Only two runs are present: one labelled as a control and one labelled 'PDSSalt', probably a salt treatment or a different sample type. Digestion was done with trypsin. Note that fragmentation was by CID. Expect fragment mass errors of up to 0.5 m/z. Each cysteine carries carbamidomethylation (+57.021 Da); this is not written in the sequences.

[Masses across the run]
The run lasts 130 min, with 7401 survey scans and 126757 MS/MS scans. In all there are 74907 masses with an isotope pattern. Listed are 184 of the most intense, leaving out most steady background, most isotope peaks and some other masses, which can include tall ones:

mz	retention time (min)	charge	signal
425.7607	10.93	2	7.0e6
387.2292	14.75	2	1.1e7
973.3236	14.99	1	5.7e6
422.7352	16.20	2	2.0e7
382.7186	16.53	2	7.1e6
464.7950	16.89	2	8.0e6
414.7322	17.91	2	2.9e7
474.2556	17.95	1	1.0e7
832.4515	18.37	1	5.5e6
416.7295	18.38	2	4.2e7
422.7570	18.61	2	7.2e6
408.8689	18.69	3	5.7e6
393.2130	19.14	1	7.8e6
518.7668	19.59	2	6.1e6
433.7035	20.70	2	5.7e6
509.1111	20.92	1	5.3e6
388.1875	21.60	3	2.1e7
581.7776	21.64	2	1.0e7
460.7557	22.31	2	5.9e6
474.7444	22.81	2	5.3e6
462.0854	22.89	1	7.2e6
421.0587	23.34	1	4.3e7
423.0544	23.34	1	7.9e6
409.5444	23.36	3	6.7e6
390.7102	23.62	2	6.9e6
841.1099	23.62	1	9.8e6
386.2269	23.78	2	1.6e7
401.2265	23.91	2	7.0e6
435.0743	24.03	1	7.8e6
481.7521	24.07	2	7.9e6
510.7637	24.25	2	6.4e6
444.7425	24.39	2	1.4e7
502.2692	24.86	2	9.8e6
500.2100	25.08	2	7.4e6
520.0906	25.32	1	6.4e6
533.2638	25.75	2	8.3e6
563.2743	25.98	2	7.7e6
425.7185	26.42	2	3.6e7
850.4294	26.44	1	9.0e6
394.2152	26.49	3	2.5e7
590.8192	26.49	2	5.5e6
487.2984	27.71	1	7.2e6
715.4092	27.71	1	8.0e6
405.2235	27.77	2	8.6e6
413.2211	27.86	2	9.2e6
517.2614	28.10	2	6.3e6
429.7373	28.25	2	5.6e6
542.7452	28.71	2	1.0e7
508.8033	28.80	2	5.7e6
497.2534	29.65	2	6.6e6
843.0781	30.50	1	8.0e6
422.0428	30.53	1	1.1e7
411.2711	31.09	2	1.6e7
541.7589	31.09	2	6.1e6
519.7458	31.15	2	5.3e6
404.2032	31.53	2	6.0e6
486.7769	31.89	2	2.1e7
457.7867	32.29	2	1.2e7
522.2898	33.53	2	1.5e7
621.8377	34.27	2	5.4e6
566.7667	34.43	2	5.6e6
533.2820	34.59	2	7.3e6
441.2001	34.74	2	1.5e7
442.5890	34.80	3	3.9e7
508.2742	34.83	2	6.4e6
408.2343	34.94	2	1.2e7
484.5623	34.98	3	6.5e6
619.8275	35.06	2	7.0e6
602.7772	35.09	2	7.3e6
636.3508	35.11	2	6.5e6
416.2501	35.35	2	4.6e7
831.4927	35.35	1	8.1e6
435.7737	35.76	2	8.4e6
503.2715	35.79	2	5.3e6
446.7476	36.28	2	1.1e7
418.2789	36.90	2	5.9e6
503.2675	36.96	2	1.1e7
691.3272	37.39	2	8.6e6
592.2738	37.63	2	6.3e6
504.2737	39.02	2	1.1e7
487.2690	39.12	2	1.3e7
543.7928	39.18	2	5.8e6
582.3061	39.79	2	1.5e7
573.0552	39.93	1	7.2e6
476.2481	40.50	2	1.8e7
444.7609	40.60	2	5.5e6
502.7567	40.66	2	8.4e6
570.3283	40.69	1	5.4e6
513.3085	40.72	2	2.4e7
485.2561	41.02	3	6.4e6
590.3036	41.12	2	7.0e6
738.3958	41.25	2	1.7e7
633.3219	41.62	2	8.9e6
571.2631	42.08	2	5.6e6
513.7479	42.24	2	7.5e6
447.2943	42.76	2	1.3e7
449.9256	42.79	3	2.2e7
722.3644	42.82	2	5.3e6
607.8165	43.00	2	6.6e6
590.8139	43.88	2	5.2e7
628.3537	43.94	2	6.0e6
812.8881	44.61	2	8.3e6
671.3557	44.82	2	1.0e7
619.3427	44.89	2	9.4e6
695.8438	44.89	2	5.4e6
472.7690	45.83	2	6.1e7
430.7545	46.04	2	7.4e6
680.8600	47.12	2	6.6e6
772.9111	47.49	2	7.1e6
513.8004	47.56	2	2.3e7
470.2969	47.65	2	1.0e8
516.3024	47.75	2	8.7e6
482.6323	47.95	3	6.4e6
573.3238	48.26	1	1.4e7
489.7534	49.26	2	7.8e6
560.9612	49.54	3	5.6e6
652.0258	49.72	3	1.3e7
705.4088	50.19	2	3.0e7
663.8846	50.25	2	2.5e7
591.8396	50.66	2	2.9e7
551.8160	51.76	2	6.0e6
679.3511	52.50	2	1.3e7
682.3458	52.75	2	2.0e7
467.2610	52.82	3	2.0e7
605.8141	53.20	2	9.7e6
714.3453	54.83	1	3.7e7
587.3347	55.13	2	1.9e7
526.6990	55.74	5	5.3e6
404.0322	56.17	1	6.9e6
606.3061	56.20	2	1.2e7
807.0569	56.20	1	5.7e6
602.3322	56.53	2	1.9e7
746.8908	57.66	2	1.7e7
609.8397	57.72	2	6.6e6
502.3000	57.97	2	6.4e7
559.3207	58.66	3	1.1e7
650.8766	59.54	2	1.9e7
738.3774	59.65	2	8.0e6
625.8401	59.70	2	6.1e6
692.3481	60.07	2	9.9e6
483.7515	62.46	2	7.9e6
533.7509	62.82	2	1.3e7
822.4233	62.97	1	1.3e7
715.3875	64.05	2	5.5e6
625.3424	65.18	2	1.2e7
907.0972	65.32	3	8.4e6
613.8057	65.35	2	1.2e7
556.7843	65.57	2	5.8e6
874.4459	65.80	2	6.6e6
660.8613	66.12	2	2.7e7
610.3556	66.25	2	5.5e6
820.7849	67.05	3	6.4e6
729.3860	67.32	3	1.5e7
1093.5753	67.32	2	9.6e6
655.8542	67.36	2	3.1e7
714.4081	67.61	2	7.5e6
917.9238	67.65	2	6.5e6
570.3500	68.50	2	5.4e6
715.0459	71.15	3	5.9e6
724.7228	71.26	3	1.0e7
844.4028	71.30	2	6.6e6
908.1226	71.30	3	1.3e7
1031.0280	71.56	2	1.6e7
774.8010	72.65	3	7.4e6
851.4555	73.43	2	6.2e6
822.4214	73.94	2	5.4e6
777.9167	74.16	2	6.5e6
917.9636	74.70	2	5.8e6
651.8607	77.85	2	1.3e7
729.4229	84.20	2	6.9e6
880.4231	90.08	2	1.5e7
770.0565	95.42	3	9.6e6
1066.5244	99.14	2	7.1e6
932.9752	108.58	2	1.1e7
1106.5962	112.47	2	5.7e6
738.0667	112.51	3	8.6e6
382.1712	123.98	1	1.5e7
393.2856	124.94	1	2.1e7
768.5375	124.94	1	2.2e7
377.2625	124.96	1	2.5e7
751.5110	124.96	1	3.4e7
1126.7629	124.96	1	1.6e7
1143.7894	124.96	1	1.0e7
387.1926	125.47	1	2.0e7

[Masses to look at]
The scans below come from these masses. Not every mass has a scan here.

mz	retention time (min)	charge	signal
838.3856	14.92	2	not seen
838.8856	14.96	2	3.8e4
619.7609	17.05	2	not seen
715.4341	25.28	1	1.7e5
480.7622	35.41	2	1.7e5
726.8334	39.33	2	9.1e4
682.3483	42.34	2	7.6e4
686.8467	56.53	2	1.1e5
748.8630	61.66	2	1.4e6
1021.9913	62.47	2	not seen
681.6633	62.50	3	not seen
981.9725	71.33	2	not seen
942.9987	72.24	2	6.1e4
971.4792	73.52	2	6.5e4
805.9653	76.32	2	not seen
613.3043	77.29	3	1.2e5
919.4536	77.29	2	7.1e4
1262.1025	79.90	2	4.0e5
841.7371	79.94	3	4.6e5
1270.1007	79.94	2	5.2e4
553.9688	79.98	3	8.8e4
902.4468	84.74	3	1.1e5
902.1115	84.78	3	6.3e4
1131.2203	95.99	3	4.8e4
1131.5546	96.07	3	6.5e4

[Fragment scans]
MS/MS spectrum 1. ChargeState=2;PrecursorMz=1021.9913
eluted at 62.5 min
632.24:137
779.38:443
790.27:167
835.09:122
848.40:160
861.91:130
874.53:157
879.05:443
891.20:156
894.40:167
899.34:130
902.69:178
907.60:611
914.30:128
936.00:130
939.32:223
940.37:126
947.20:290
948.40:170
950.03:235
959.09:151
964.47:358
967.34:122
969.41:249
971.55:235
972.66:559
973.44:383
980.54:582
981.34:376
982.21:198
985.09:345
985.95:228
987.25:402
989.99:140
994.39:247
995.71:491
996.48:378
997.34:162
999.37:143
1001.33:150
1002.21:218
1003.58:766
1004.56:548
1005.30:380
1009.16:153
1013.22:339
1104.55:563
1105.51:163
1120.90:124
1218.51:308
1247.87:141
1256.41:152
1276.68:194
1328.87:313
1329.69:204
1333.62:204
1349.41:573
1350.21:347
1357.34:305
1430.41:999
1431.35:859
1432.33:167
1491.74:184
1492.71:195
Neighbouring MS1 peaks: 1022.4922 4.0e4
Fragment ions: 632.24: y6; 779.38: y7 +F; 894.40: y8 +D; 1104.55: y10 +PL; 1218.51: y11 +N; 1333.62: y12 +D; 1491.74: y14 +SA; 879.05: y17++ +PPA; 907.60: y18++ +G; 939.32: b10; 1013.22: prec-H2O++; 940.37: b10 isotope; 1105.51: y10 isotope; 1492.71: y14 isotope
Likeliest peptide: QTGPPASADNPLDFSGVDVR (0.90)

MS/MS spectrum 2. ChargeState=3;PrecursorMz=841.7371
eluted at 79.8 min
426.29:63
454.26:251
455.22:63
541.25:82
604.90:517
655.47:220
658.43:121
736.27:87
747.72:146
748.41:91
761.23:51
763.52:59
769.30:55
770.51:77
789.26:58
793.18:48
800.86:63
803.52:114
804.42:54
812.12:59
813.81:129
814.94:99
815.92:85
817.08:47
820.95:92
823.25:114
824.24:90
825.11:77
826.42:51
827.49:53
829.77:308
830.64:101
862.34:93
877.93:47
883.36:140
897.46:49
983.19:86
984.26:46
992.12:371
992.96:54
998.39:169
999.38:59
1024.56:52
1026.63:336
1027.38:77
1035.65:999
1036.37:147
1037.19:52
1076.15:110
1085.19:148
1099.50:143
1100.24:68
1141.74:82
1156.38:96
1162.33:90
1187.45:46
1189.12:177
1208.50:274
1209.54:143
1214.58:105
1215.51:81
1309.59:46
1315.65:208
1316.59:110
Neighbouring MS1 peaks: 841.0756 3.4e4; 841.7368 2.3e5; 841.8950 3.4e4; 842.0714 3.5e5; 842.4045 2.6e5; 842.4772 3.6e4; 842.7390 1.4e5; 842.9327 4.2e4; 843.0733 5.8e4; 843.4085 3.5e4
Fragment ions: 736.27: y6; 883.36: y7 +F; 998.39: y8 +D; 1208.50: y10 +PL; 604.90: y10++; 1309.59: y11 +T; 655.47: y11++; 770.51: y13++ +TE; 813.81: y14++ +S; 877.93: y15++ +Q; 992.12: y17++ +PM; 1035.65: y18++ +S; 1085.19: y19++ +V; 1141.74: y20++ +L; 454.26: b5; 541.25: b6 +S; 769.30: b8 +PM; 897.46: b9 +Q; 1214.58: b12 +STE; 1315.65: b13 +T; 658.43: b13++; 763.52: b15++ +PL; 820.95: b16++ +D; 1026.63: y18-H2O++; 1076.15: y19-H2O++; 426.29: a5; 1189.12: b22++ or y21-H2O++; 455.22: b5 isotope; 999.38: y8 isotope; 1209.54: y10 isotope; 1215.51: b12 isotope; 1316.59: b13 isotope
Likeliest peptide: AGILVSPMQSTETPLDFDDMEVK (0.99)

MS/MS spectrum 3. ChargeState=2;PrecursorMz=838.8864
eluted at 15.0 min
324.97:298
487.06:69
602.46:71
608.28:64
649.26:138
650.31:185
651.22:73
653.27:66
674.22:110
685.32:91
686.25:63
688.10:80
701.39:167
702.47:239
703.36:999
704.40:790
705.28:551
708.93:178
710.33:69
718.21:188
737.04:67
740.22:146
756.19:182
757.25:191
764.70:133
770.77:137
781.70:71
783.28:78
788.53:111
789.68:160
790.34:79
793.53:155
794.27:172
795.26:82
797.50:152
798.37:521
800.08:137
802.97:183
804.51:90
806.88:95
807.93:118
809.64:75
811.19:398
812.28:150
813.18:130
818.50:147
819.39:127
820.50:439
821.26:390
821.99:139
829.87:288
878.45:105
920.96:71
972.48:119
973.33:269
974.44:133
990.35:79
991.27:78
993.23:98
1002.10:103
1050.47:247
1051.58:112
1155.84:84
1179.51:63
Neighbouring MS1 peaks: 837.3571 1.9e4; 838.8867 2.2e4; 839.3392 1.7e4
Fragment ions: 650.31: y6; 878.45: y8 +NN; 993.23: y9 +D; 1050.47: y10 +G; 781.70: y14++; 798.37: b7; 608.28: b5-H2O; 651.22: y6 isotope; 1051.58: y10 isotope
Likeliest peptide: LQQQQGDNNSSATER at M+1 (0.80)

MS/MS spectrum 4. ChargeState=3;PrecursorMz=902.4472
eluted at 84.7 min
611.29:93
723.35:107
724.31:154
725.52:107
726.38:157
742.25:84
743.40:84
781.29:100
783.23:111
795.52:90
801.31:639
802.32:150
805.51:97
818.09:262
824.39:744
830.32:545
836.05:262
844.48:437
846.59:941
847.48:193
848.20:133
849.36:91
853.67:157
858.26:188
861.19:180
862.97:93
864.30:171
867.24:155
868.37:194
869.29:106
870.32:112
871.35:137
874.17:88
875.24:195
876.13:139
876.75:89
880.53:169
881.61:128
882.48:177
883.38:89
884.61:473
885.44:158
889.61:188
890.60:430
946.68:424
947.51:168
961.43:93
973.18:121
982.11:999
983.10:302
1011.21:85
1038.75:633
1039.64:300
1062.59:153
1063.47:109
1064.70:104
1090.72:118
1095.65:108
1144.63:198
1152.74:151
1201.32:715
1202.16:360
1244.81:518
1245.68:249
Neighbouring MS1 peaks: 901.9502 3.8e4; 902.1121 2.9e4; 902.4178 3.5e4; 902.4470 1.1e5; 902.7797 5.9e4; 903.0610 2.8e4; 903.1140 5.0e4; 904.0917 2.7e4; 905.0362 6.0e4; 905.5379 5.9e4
Fragment ions: 818.09: y14++; 846.59: y15++ +G; 946.68: y17++ +SL; 982.11: y18++ +A; 1038.75: y19++ +L; 1152.74: y21++ +DL; 1201.32: y22++ +P; 801.31: y22+++; 1244.81: y23++ +S; 830.32: y23+++; 742.25: b7; 611.29: b6-H2O; 724.31: b7-H2O
Likeliest peptide: TDSPDLLASLGALSTFYEHNTPQAR at M+1 (0.85)

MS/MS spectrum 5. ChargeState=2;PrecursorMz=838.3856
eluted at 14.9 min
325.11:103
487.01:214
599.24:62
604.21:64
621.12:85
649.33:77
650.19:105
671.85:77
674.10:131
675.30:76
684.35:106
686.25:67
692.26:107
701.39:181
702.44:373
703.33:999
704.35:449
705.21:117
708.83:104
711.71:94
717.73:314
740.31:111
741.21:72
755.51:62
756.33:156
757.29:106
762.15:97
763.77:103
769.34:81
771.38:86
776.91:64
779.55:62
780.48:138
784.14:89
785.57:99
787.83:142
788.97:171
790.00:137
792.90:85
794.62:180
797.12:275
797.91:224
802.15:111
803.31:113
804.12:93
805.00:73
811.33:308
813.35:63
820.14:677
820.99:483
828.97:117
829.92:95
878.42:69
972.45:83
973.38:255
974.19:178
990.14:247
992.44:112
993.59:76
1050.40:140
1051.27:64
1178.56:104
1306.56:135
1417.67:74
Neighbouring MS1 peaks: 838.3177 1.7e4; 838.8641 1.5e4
Fragment ions: 650.19: y6; 878.42: y8 +NN; 1050.40: y10 +GD; 1178.56: y11 +Q; 1306.56: y12 +Q; 717.73: y13++ +Q; 1417.67: y13-NH3; 1051.27: y10 isotope
Likeliest peptide: LQQQQGDNNSSATER (0.90)

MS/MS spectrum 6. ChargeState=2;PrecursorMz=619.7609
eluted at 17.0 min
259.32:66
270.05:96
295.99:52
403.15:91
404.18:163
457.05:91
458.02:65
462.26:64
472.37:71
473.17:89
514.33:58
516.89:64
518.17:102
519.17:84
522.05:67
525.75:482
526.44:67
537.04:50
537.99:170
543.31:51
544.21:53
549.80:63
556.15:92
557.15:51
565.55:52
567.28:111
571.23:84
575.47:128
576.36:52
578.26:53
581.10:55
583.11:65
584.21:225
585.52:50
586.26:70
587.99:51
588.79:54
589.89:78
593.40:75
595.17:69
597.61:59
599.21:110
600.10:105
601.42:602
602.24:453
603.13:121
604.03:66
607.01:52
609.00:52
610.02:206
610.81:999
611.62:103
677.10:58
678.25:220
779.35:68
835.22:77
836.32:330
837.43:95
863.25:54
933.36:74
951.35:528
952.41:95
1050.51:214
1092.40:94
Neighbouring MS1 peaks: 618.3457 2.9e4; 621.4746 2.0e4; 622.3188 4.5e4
Fragment ions: 404.18: y3 +PCK; 518.17: y5 +GG; 678.25: y6 +C; 779.35: y7 +T; 836.32: y8 +G; 951.35: y9 +D; 1050.51: y10 +V; 525.75: y10++; 403.15: b4; 835.22: b9; 1092.40: b11 +PC; 933.36: y9-H2O; 567.28: y11-H2O++; 270.05: b3-H2O; 543.31: b6-H2O; 610.81: prec-H2O++; 837.43: y8 isotope; 952.41: y9 isotope
Likeliest peptide: STVDGTCGGPCK (0.99)

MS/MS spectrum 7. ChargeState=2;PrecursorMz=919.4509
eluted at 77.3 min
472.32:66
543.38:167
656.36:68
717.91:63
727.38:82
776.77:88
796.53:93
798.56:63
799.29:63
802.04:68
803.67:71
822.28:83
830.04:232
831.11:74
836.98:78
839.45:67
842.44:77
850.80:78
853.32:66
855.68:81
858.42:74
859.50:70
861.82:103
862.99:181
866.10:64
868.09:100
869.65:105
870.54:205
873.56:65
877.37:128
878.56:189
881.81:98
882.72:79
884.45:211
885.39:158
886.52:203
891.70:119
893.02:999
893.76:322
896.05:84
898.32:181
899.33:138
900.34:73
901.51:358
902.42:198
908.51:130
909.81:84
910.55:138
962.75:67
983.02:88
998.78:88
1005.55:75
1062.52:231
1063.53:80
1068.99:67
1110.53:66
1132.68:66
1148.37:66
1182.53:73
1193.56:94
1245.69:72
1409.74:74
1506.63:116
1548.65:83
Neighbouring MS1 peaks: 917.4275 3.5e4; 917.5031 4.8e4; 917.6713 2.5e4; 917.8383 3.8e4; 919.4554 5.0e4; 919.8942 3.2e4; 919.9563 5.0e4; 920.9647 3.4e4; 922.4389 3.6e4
Fragment ions: 472.32: y4; 543.38: y5 +A; 656.36: y6 +L; 727.38: y7 +A; 842.44: y8 +D; 1005.55: y9 +Y; 1062.52: y10 +G; 1193.56: y11 +M; 1409.74: y13 +SE; 798.56: y15++ +SV; 862.99: y16++ +E; 1182.53: b11; 1548.65: b15-H2O; 910.55: prec-H2O++; 1063.53: y10 isotope
Likeliest peptide: LESVSEMGYDALASIPR (0.90)

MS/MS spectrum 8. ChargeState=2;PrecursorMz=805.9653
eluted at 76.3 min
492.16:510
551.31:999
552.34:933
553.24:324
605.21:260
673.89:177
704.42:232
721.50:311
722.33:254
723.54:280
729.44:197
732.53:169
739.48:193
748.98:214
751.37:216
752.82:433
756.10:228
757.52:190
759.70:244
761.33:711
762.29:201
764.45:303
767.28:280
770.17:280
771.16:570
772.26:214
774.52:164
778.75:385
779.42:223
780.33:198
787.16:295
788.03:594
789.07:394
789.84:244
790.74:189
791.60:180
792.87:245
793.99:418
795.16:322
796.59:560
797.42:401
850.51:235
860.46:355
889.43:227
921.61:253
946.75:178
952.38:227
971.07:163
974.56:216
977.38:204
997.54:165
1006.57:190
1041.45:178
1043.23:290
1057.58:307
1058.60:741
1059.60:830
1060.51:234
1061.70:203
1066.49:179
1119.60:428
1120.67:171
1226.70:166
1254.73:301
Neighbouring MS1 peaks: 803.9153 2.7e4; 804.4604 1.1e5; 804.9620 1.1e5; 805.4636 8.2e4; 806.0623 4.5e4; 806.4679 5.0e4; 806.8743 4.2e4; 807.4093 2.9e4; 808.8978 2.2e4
Fragment ions: 492.16: y4; 605.21: y5 +I; 704.42: y6 +V; 761.33: y7 +G; 860.46: y8 +V; 1254.73: y12; 751.37: b7; 850.51: b8 +V; 1006.57: b10 +GV; 1119.60: b11 +I; 889.43: b9-H2O; 762.29: y7 isotope; 1120.67: b11 isotope
Likeliest peptide: IENPIAIVGVIGPYR (0.99)

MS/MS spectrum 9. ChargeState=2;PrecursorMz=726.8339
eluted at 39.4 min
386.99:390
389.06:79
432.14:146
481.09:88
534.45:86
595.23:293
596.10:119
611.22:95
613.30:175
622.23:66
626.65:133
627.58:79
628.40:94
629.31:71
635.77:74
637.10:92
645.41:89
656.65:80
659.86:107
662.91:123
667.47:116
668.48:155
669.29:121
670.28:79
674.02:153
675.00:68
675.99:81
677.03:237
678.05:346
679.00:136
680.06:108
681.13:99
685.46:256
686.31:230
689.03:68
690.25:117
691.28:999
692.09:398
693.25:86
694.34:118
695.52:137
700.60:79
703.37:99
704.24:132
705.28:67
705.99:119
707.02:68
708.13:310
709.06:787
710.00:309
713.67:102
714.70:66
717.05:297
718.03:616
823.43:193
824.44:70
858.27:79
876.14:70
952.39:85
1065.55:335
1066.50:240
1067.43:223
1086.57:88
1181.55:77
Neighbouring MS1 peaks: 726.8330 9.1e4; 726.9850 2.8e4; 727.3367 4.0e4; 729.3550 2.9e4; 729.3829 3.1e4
Fragment ions: 432.14: y4; 595.23: y5 +Y; 694.34: y6 +V; 823.43: y7 +E; 952.39: y8 +E; 534.45: y9++ +D; 1181.55: y10 +N; 858.27: b8; 613.30: b6-NH3; 718.03: prec-H2O++; 596.10: y5 isotope; 824.44: y7 isotope
Likeliest peptide: LSANDEEVYDAAR (0.99)

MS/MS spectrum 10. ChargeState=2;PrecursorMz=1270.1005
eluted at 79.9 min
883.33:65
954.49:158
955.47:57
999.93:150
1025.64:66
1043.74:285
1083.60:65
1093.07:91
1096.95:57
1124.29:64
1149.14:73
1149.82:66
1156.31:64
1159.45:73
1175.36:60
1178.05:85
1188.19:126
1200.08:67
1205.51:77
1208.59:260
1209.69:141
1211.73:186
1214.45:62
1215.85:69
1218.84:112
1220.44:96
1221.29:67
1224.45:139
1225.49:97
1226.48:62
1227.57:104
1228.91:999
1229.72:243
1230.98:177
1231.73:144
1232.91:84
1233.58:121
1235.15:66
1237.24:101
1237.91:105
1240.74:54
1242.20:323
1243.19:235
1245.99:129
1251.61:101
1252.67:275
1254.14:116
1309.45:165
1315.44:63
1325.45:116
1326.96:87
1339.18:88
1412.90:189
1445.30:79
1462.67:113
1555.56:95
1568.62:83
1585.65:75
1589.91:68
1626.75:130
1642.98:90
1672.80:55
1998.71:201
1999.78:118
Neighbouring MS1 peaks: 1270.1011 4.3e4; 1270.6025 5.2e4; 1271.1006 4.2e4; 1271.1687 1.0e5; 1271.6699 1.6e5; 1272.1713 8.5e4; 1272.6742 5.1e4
Relative to scan 2, the neutral mass is about 16.00 Da heavier. Shared peaks include scan 2's y7, y10 and y11. Moved by the same mass, divided by the ion's charge: that scan's y17++ to 999.93, y18++ to 1043.74, y19++ to 1093.07, y20++ to 1149.82.
Fragment ions: 883.33: y7; 1208.59: y10 +PLD; 1309.45: y11 +T; 1626.75: y14 +STE; 1998.71: y17 +PM(+15.99)Q; 999.93: y17++; 1043.74: y18++ +S; 1093.07: y19++ +V; 1149.82: y20++ +L; 1083.60: b11-H2O; 1209.69: y10 isotope; 1999.78: y17 isotope
Likeliest peptide: AGILVSPM(+15.99)QSTETPLDFDDMEVK (0.80) or AGILVSPMQSTETPLDFDDM(+15.99)EVK (0.10)

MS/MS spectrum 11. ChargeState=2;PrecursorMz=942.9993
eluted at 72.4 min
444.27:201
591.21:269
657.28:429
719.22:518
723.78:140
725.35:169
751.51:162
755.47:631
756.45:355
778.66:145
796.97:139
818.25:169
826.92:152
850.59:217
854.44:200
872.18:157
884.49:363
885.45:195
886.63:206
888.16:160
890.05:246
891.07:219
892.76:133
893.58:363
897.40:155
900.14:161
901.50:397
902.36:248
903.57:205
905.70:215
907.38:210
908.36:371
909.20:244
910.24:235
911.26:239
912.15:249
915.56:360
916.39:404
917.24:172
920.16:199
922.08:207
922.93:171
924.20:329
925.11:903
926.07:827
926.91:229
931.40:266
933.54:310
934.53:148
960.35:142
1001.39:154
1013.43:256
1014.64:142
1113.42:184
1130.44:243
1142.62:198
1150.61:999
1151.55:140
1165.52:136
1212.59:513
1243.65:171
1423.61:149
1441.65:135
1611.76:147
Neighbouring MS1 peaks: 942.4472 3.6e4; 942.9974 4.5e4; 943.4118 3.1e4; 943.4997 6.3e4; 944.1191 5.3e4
Fragment ions: 444.27: y4; 755.47: y7 +PTL; 884.49: y8 +E; 1013.43: y9 +E; 1142.62: y10 +E; 1243.65: y11 +T; 886.63: y16++; 1001.39: b9; 1130.44: b10 +E; 1441.65: b13 +PTL; 1611.76: b15 +AV; 725.35: b7-H2O; 854.44: b8-H2O; 1113.42: b10-NH3; 1423.61: b13-H2O; 933.54: prec-H2O++; 756.45: y7 isotope; 885.45: y8 isotope
Likeliest peptide: (+42.01)-ATIVNTTEEEPTLAVVR (0.99)

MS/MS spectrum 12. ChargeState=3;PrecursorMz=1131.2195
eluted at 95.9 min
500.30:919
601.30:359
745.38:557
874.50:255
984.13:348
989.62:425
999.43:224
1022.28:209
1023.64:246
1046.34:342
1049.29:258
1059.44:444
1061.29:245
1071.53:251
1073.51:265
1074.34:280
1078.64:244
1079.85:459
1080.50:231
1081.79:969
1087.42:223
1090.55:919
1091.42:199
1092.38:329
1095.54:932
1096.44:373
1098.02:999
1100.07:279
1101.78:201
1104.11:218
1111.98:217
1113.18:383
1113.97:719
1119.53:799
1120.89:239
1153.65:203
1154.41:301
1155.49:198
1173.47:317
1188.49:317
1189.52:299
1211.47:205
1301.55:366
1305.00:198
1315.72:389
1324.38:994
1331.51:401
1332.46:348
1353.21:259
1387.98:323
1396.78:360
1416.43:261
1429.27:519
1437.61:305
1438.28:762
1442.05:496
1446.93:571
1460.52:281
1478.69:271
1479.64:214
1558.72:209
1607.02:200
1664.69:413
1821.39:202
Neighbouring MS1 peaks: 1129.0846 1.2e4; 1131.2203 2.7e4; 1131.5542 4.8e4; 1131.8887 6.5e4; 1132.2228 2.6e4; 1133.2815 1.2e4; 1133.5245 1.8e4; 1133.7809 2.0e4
Fragment ions: 500.30: y4; 601.30: y5 +T; 745.38: y7 +GS; 874.50: y8 +E; 1059.44: y10 +GQ; 1188.49: y11 +E; 1301.55: y12 +L; 1087.42: y20++; 1305.00: y24++; 1331.51: b11; 1478.69: b12 +F; 1664.69: b14 +SV; 989.62: b17++ +NQA; 1046.34: b18++ +L; 1324.38: b23++; 1446.93: b26++ +GST; 1078.64: y20-H2O++; 1437.61: b26-H2O++; 1460.52: y26++ or b12-H2O; 1189.52: y11 isotope; 1332.46: b11 isotope; 1479.64: b12 isotope
Likeliest peptide: VPFEFYGTNYIFSVNQALLEGQEGSTPLDR (0.90)

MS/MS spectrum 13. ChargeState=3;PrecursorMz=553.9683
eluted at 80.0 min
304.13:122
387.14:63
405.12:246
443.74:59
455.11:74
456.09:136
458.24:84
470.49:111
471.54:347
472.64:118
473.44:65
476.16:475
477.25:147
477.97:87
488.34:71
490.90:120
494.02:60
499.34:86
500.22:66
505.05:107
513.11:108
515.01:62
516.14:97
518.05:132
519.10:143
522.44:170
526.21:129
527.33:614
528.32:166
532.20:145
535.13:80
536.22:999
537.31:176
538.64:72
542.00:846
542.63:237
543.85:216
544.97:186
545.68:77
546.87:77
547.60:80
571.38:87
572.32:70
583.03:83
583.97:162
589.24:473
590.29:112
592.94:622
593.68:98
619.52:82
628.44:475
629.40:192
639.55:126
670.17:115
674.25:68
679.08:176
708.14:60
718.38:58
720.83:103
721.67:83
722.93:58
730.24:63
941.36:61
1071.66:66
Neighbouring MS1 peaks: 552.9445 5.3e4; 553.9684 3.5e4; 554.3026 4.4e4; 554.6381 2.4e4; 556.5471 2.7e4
Fragment ions: 304.13: y2 +ER; 405.12: y3 +T; 476.16: y4 +A; 589.24: y5 +L; 516.14: y9++; 1071.66: b10; 536.22: b10++; 592.94: b11++ +L; 628.44: b12++ +A; 387.14: y3-H2O; 458.24: y4-H2O; 513.11: b5-NH3; 941.36: b9-NH3; 527.33: b10-H2O++; 583.97: b11-H2O++; 619.52: b12-H2O++; 679.08: b13++ or y12++; 477.25: y4 isotope; 590.29: y5 isotope
Likeliest peptide: SNTVQVLESLLATER (0.98)

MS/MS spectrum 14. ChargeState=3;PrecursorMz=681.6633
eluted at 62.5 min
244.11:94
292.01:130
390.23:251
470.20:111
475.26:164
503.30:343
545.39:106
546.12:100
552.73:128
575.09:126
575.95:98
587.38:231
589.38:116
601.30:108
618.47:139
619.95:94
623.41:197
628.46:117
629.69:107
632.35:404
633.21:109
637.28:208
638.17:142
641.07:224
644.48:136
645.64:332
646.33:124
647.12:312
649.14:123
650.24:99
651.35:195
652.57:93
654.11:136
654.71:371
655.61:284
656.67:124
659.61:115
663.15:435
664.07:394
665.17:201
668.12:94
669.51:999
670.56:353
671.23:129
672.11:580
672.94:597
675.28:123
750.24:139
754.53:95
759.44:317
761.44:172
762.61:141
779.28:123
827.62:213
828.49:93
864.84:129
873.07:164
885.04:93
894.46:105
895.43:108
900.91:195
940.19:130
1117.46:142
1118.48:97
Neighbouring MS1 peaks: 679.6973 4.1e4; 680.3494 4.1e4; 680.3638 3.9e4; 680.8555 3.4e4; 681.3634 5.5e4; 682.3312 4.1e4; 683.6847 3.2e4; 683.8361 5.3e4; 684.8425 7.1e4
Same neutral mass as scan 1, at another charge and at about the same time. Shared peaks include scan 1's y6, y7 and y8.
Fragment ions: 545.39: y5; 632.35: y6 +S; 779.28: y7 +F; 390.23: y7++; 894.46: y8 +D; 552.73: y10++ +PL; 750.24: b15++; 761.44: y7-H2O; 470.20: b10++ or y4-H2O; 633.21: y6 isotope
Likeliest peptide: QTGPPASADNPLDFSGVDVR (0.90)

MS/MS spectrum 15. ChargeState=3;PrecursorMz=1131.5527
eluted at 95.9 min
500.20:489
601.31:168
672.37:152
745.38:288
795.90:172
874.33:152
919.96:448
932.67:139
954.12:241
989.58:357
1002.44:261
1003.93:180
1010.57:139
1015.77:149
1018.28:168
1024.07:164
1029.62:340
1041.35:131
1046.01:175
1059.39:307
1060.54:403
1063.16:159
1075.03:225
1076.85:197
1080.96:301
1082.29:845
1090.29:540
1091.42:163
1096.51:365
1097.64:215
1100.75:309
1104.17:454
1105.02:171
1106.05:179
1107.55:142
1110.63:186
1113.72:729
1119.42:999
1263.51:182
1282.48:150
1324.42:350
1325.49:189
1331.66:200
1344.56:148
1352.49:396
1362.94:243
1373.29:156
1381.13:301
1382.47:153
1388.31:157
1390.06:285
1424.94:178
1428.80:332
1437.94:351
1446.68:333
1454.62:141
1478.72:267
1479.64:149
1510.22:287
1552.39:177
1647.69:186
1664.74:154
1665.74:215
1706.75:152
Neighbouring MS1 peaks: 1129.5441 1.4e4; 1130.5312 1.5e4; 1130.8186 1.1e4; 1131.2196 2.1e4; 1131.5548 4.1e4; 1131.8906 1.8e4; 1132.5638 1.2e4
Fragment ions: 500.20: y4; 601.31: y5 +T; 745.38: y7 +GS; 874.33: y8 +E; 1002.44: y9 +Q; 1059.39: y10 +G; 1331.66: b11; 1478.72: b12 +F; 1664.74: b14 +SV; 954.12: b16++ +NQ; 989.58: b17++ +A; 1046.01: b18++ +L; 1324.42: b23++; 1352.49: b24++ +G; 1446.68: b26++ +ST; 1647.69: b14-NH3; 1437.94: b26-H2O++; 1479.64: b12 isotope
Likeliest peptide: VPFEFYGTNYIFSVNQALLEGQEGSTPLDR at M+1 (0.90)

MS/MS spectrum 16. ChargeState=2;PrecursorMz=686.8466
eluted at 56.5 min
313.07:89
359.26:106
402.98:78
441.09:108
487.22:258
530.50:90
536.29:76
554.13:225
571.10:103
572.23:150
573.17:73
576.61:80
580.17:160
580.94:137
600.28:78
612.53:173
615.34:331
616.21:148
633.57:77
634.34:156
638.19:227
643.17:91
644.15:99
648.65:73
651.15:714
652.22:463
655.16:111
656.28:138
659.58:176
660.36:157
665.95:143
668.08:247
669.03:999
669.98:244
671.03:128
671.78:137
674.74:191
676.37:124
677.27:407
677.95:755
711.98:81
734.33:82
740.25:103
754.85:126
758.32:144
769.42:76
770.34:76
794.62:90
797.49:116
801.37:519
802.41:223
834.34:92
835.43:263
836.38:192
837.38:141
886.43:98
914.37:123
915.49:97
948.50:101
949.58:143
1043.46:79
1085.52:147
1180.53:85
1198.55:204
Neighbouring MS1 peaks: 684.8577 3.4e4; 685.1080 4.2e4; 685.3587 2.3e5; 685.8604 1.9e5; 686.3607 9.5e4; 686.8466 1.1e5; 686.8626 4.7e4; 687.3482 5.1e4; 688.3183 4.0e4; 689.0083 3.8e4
Fragment ions: 359.26: y3 +AIR; 487.22: y4 +Q; 615.34: y5 +Q; 801.37: y6 +W; 914.37: y7 +L; 1043.46: y8 +E; 572.23: b5; 758.32: b6 +W; 886.43: b7 +Q; 1085.52: b9 +QA; 1198.55: b10 +I; 441.09: b4-H2O; 554.13: b5-H2O; 740.25: b6-H2O; 1180.53: b10-H2O; 677.95: prec-H2O++; 573.17: b5 isotope; 616.21: y5 isotope; 802.41: y6 isotope
Likeliest peptide: EAEELWQQAIR (0.99)

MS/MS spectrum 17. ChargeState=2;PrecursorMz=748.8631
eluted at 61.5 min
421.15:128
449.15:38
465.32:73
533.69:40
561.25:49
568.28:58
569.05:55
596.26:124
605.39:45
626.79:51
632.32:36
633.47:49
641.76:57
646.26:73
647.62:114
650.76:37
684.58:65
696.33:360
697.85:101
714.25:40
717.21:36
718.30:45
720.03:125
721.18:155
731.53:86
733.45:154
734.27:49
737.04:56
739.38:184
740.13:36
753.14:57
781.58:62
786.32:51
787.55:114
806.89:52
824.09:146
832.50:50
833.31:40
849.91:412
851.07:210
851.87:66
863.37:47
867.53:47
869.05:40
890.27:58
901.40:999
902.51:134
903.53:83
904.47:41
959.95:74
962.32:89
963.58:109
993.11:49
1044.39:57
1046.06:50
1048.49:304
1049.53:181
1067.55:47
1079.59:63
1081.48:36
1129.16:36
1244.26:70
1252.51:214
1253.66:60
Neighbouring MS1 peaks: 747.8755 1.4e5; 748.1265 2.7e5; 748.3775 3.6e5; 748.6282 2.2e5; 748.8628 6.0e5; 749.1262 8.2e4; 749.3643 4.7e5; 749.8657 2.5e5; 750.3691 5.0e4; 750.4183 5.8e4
Fragment ions: 561.25: y5; 901.40: y8 +PNE; 1048.49: y9 +F; 1252.51: y11 +GF; 449.15: b4; 596.26: b5 +F; 786.32: y7-H2O; 421.15: a4; 568.28: a5; 902.51: y8 isotope; 1049.53: y9 isotope; 1253.66: y11 isotope
Likeliest peptide: LMGFFPNESEVAR (0.90)

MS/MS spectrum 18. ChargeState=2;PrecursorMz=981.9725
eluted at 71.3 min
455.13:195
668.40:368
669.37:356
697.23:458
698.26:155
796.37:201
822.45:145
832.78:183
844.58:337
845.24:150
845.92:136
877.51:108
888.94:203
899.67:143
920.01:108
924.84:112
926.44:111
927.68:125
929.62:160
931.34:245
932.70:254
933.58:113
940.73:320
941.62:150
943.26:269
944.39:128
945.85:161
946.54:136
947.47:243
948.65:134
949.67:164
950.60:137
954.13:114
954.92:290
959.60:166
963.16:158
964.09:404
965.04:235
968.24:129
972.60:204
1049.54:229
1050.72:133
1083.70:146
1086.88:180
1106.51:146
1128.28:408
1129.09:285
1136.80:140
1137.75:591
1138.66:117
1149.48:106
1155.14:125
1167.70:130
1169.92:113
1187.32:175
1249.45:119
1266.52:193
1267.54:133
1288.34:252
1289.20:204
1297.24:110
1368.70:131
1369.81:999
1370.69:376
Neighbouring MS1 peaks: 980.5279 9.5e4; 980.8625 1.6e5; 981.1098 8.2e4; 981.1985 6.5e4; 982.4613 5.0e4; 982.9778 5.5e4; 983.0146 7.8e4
Fragment ions: 455.13: y4; 697.23: y7 +GNA; 796.37: y8 +V; 943.26: y9 +F; 1106.51: y10 +Y; 888.94: y17++; 1167.70: b11; 1266.52: b12 +V; 1149.48: b11-H2O; 1249.45: b12-NH3; 698.26: y7 isotope; 944.39: y9 isotope; 1267.54: b12 isotope
Likeliest peptide: SVLGGLDNTYFVGNAPMAH (0.70)

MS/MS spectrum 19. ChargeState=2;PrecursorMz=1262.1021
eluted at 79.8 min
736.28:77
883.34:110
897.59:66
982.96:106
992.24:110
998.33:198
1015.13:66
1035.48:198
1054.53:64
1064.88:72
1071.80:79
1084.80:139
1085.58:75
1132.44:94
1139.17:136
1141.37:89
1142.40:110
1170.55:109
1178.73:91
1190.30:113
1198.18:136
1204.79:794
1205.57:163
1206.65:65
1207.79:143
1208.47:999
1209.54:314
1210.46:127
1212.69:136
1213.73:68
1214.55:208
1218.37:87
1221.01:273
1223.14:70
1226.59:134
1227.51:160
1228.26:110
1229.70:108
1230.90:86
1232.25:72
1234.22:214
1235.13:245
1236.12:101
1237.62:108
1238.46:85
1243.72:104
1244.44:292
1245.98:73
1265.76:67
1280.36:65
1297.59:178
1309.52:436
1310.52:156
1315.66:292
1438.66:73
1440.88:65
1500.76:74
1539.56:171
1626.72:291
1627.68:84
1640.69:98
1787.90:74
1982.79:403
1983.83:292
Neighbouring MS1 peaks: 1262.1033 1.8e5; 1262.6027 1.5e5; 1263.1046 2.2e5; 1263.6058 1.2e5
The same neutral mass as scan 2, at another charge and at about the same time. The peaks in common include that scan's b13, y6, y7, y8, y10, y11, y18++ and y20++.
Fragment ions: 736.28: y6; 883.34: y7 +F; 998.33: y8 +D; 1208.47: y10 +PL; 1309.52: y11 +T; 1438.66: y12 +E; 1539.56: y13 +T; 1626.72: y14 +S; 1982.79: y17 +PMQ; 1035.48: y18++ +S; 1141.37: y20++ +LV; 1198.18: y21++ +I; 1226.59: y22++ +G; 897.59: b9; 1214.55: b12 +STE; 1315.66: b13 +T; 1640.69: b16 +PLD; 1787.90: b17 +F; 1132.44: y20-H2O++; 1297.59: b13-H2O; 1209.54: y10 isotope; 1310.52: y11 isotope; 1627.68: y14 isotope; 1983.83: y17 isotope
Likeliest peptide: AGILVSPMQSTETPLDFDDMEVK (0.99)

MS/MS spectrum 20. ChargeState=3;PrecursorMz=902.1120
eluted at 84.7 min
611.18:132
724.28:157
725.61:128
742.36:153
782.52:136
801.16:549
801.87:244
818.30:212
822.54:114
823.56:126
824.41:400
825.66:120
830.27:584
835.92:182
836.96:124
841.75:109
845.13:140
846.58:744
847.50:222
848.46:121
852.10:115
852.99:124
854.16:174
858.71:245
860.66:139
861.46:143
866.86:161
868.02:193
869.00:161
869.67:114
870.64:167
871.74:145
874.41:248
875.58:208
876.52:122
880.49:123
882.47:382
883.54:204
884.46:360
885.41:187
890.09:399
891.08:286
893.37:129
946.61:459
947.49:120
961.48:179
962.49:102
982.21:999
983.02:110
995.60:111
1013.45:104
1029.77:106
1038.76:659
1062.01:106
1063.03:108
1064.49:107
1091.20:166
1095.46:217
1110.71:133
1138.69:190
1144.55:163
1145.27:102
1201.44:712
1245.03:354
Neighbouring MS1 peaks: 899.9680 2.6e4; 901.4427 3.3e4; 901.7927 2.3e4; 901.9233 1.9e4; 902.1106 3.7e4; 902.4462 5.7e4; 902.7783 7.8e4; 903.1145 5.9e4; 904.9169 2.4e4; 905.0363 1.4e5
Fragment ions: 823.56: y7; 782.52: y13++; 846.58: y15++ +GA; 946.61: y17++ +SL; 982.21: y18++ +A; 1038.76: y19++ +L; 1201.44: y22++ +PDL; 801.16: y22+++; 1245.03: y23++ +S; 830.27: y23+++; 742.36: b7; 1013.45: b10 +ASL; 882.47: b9-H2O; 883.54: b9-H2O isotope
Likeliest peptide: TDSPDLLASLGALSTFYEHNTPQAR (0.90)

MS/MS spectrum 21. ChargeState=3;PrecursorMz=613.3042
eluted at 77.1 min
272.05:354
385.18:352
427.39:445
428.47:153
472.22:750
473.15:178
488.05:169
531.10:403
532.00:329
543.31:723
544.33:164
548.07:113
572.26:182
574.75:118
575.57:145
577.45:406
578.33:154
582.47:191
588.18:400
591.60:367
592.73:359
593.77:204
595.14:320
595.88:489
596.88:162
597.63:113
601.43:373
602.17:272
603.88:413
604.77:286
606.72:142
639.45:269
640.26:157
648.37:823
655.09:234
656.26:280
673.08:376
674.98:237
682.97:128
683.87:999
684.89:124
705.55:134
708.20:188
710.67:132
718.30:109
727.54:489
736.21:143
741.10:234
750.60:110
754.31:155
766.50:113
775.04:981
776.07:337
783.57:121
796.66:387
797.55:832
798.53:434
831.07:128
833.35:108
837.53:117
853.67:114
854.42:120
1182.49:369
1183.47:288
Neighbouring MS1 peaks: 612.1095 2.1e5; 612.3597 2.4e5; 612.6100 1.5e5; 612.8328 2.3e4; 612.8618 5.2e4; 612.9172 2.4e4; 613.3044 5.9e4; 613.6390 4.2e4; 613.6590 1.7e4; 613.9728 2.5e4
Same neutral mass as scan 7, in a different charge state and at about the same time. Shared peaks include that scan's b11, y4, y5 and y6.
Fragment ions: 272.05: y2 +PR; 385.18: y3 +I; 472.22: y4 +S; 543.31: y5 +A; 656.26: y6 +L; 597.63: y11++; 705.55: y13++ +SE; 833.35: b8; 1182.49: b11 +YDA; 591.60: b11++; 648.37: b12++ +L; 683.87: b13++ +A; 674.98: b13-H2O++; 718.30: b14-H2O++; 775.04: b15-H2O++; 727.54: y7 or b14++; 473.15: y4 isotope; 544.33: y5 isotope; 1183.47: b11 isotope
Likeliest peptide: LESVSEMGYDALASIPR (0.99)

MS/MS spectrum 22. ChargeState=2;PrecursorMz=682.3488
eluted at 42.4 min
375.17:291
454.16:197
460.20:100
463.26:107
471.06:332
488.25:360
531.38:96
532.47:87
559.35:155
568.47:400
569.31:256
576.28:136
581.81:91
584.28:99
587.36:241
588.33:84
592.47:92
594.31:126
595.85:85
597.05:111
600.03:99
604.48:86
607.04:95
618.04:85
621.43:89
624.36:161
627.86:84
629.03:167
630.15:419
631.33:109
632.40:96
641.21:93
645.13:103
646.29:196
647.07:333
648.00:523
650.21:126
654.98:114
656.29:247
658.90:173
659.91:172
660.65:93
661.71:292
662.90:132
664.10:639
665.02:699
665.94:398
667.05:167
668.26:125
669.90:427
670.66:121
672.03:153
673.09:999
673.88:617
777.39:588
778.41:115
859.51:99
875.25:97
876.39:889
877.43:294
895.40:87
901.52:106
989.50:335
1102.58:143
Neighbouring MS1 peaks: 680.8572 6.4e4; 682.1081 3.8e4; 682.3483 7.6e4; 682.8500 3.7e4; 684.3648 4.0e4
Fragment ions: 463.26: y4; 576.28: y5 +L; 777.39: y7 +SN; 876.39: y8 +V; 989.50: y9 +I; 375.17: b3 +CTL; 488.25: b4 +I; 587.36: b5 +V; 901.52: b8 +SNL; 656.29: b6-H2O; 460.20: a4; 559.35: a5; 1102.58: y10 or b10; 673.09: prec-H2O++; 588.33: b5 isotope; 778.41: y7 isotope; 877.43: y8 isotope
Likeliest peptide: CTLIVSNLNSDK (0.99)

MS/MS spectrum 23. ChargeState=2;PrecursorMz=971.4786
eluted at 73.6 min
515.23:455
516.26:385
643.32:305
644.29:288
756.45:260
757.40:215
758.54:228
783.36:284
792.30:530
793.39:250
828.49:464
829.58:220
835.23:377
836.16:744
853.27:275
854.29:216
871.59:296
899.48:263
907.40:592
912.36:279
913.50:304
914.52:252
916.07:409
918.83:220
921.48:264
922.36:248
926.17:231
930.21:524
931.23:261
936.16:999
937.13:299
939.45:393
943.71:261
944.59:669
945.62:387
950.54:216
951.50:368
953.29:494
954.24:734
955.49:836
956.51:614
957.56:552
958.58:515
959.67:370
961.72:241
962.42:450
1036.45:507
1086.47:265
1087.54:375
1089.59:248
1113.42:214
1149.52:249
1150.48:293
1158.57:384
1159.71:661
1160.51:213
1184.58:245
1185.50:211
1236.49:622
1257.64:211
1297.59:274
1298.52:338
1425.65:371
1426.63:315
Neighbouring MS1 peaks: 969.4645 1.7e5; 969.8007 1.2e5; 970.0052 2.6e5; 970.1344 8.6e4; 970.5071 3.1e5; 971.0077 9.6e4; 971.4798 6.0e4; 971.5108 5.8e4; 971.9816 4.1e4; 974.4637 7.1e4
Fragment ions: 792.30: y7; 907.40: y8 +D; 1036.45: y9 +E; 1149.52: y10 +L; 1236.49: y11 +S; 871.59: y16++; 1150.48: b11; 962.42: prec-H2O++
Likeliest peptide: SLLTSGFSLEDPNTFGTR (0.90)

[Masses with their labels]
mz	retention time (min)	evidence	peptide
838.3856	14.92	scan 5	LQQQQGDNNSSATER
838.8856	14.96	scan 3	LQQQQGDNNSSATER at M+1 (uncertain)
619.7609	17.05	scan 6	STVDGTCGGPCK
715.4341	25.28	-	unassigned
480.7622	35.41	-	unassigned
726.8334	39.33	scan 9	LSANDEEVYDAAR
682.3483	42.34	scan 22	CTLIVSNLNSDK
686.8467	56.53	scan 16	EAEELWQQAIR
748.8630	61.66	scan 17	LMGFFPNESEVAR
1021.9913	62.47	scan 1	QTGPPASADNPLDFSGVDVR
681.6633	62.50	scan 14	QTGPPASADNPLDFSGVDVR
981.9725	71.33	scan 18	SVLGGLDNTYFVGNAPMAH (uncertain)
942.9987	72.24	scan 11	(+42.01)-ATIVNTTEEEPTLAVVR
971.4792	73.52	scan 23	SLLTSGFSLEDPNTFGTR
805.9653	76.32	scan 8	IENPIAIVGVIGPYR
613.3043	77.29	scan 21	LESVSEMGYDALASIPR
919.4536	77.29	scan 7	LESVSEMGYDALASIPR
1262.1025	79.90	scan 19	AGILVSPMQSTETPLDFDDMEVK
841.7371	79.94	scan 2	AGILVSPMQSTETPLDFDDMEVK
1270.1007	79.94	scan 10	AGILVSPM(+15.99)QSTETPLDFDDMEVK (site uncertain)
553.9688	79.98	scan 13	SNTVQVLESLLATER
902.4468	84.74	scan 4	TDSPDLLASLGALSTFYEHNTPQAR at M+1
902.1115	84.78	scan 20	TDSPDLLASLGALSTFYEHNTPQAR
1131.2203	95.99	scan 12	VPFEFYGTNYIFSVNQALLEGQEGSTPLDR
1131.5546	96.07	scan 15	VPFEFYGTNYIFSVNQALLEGQEGSTPLDR at M+1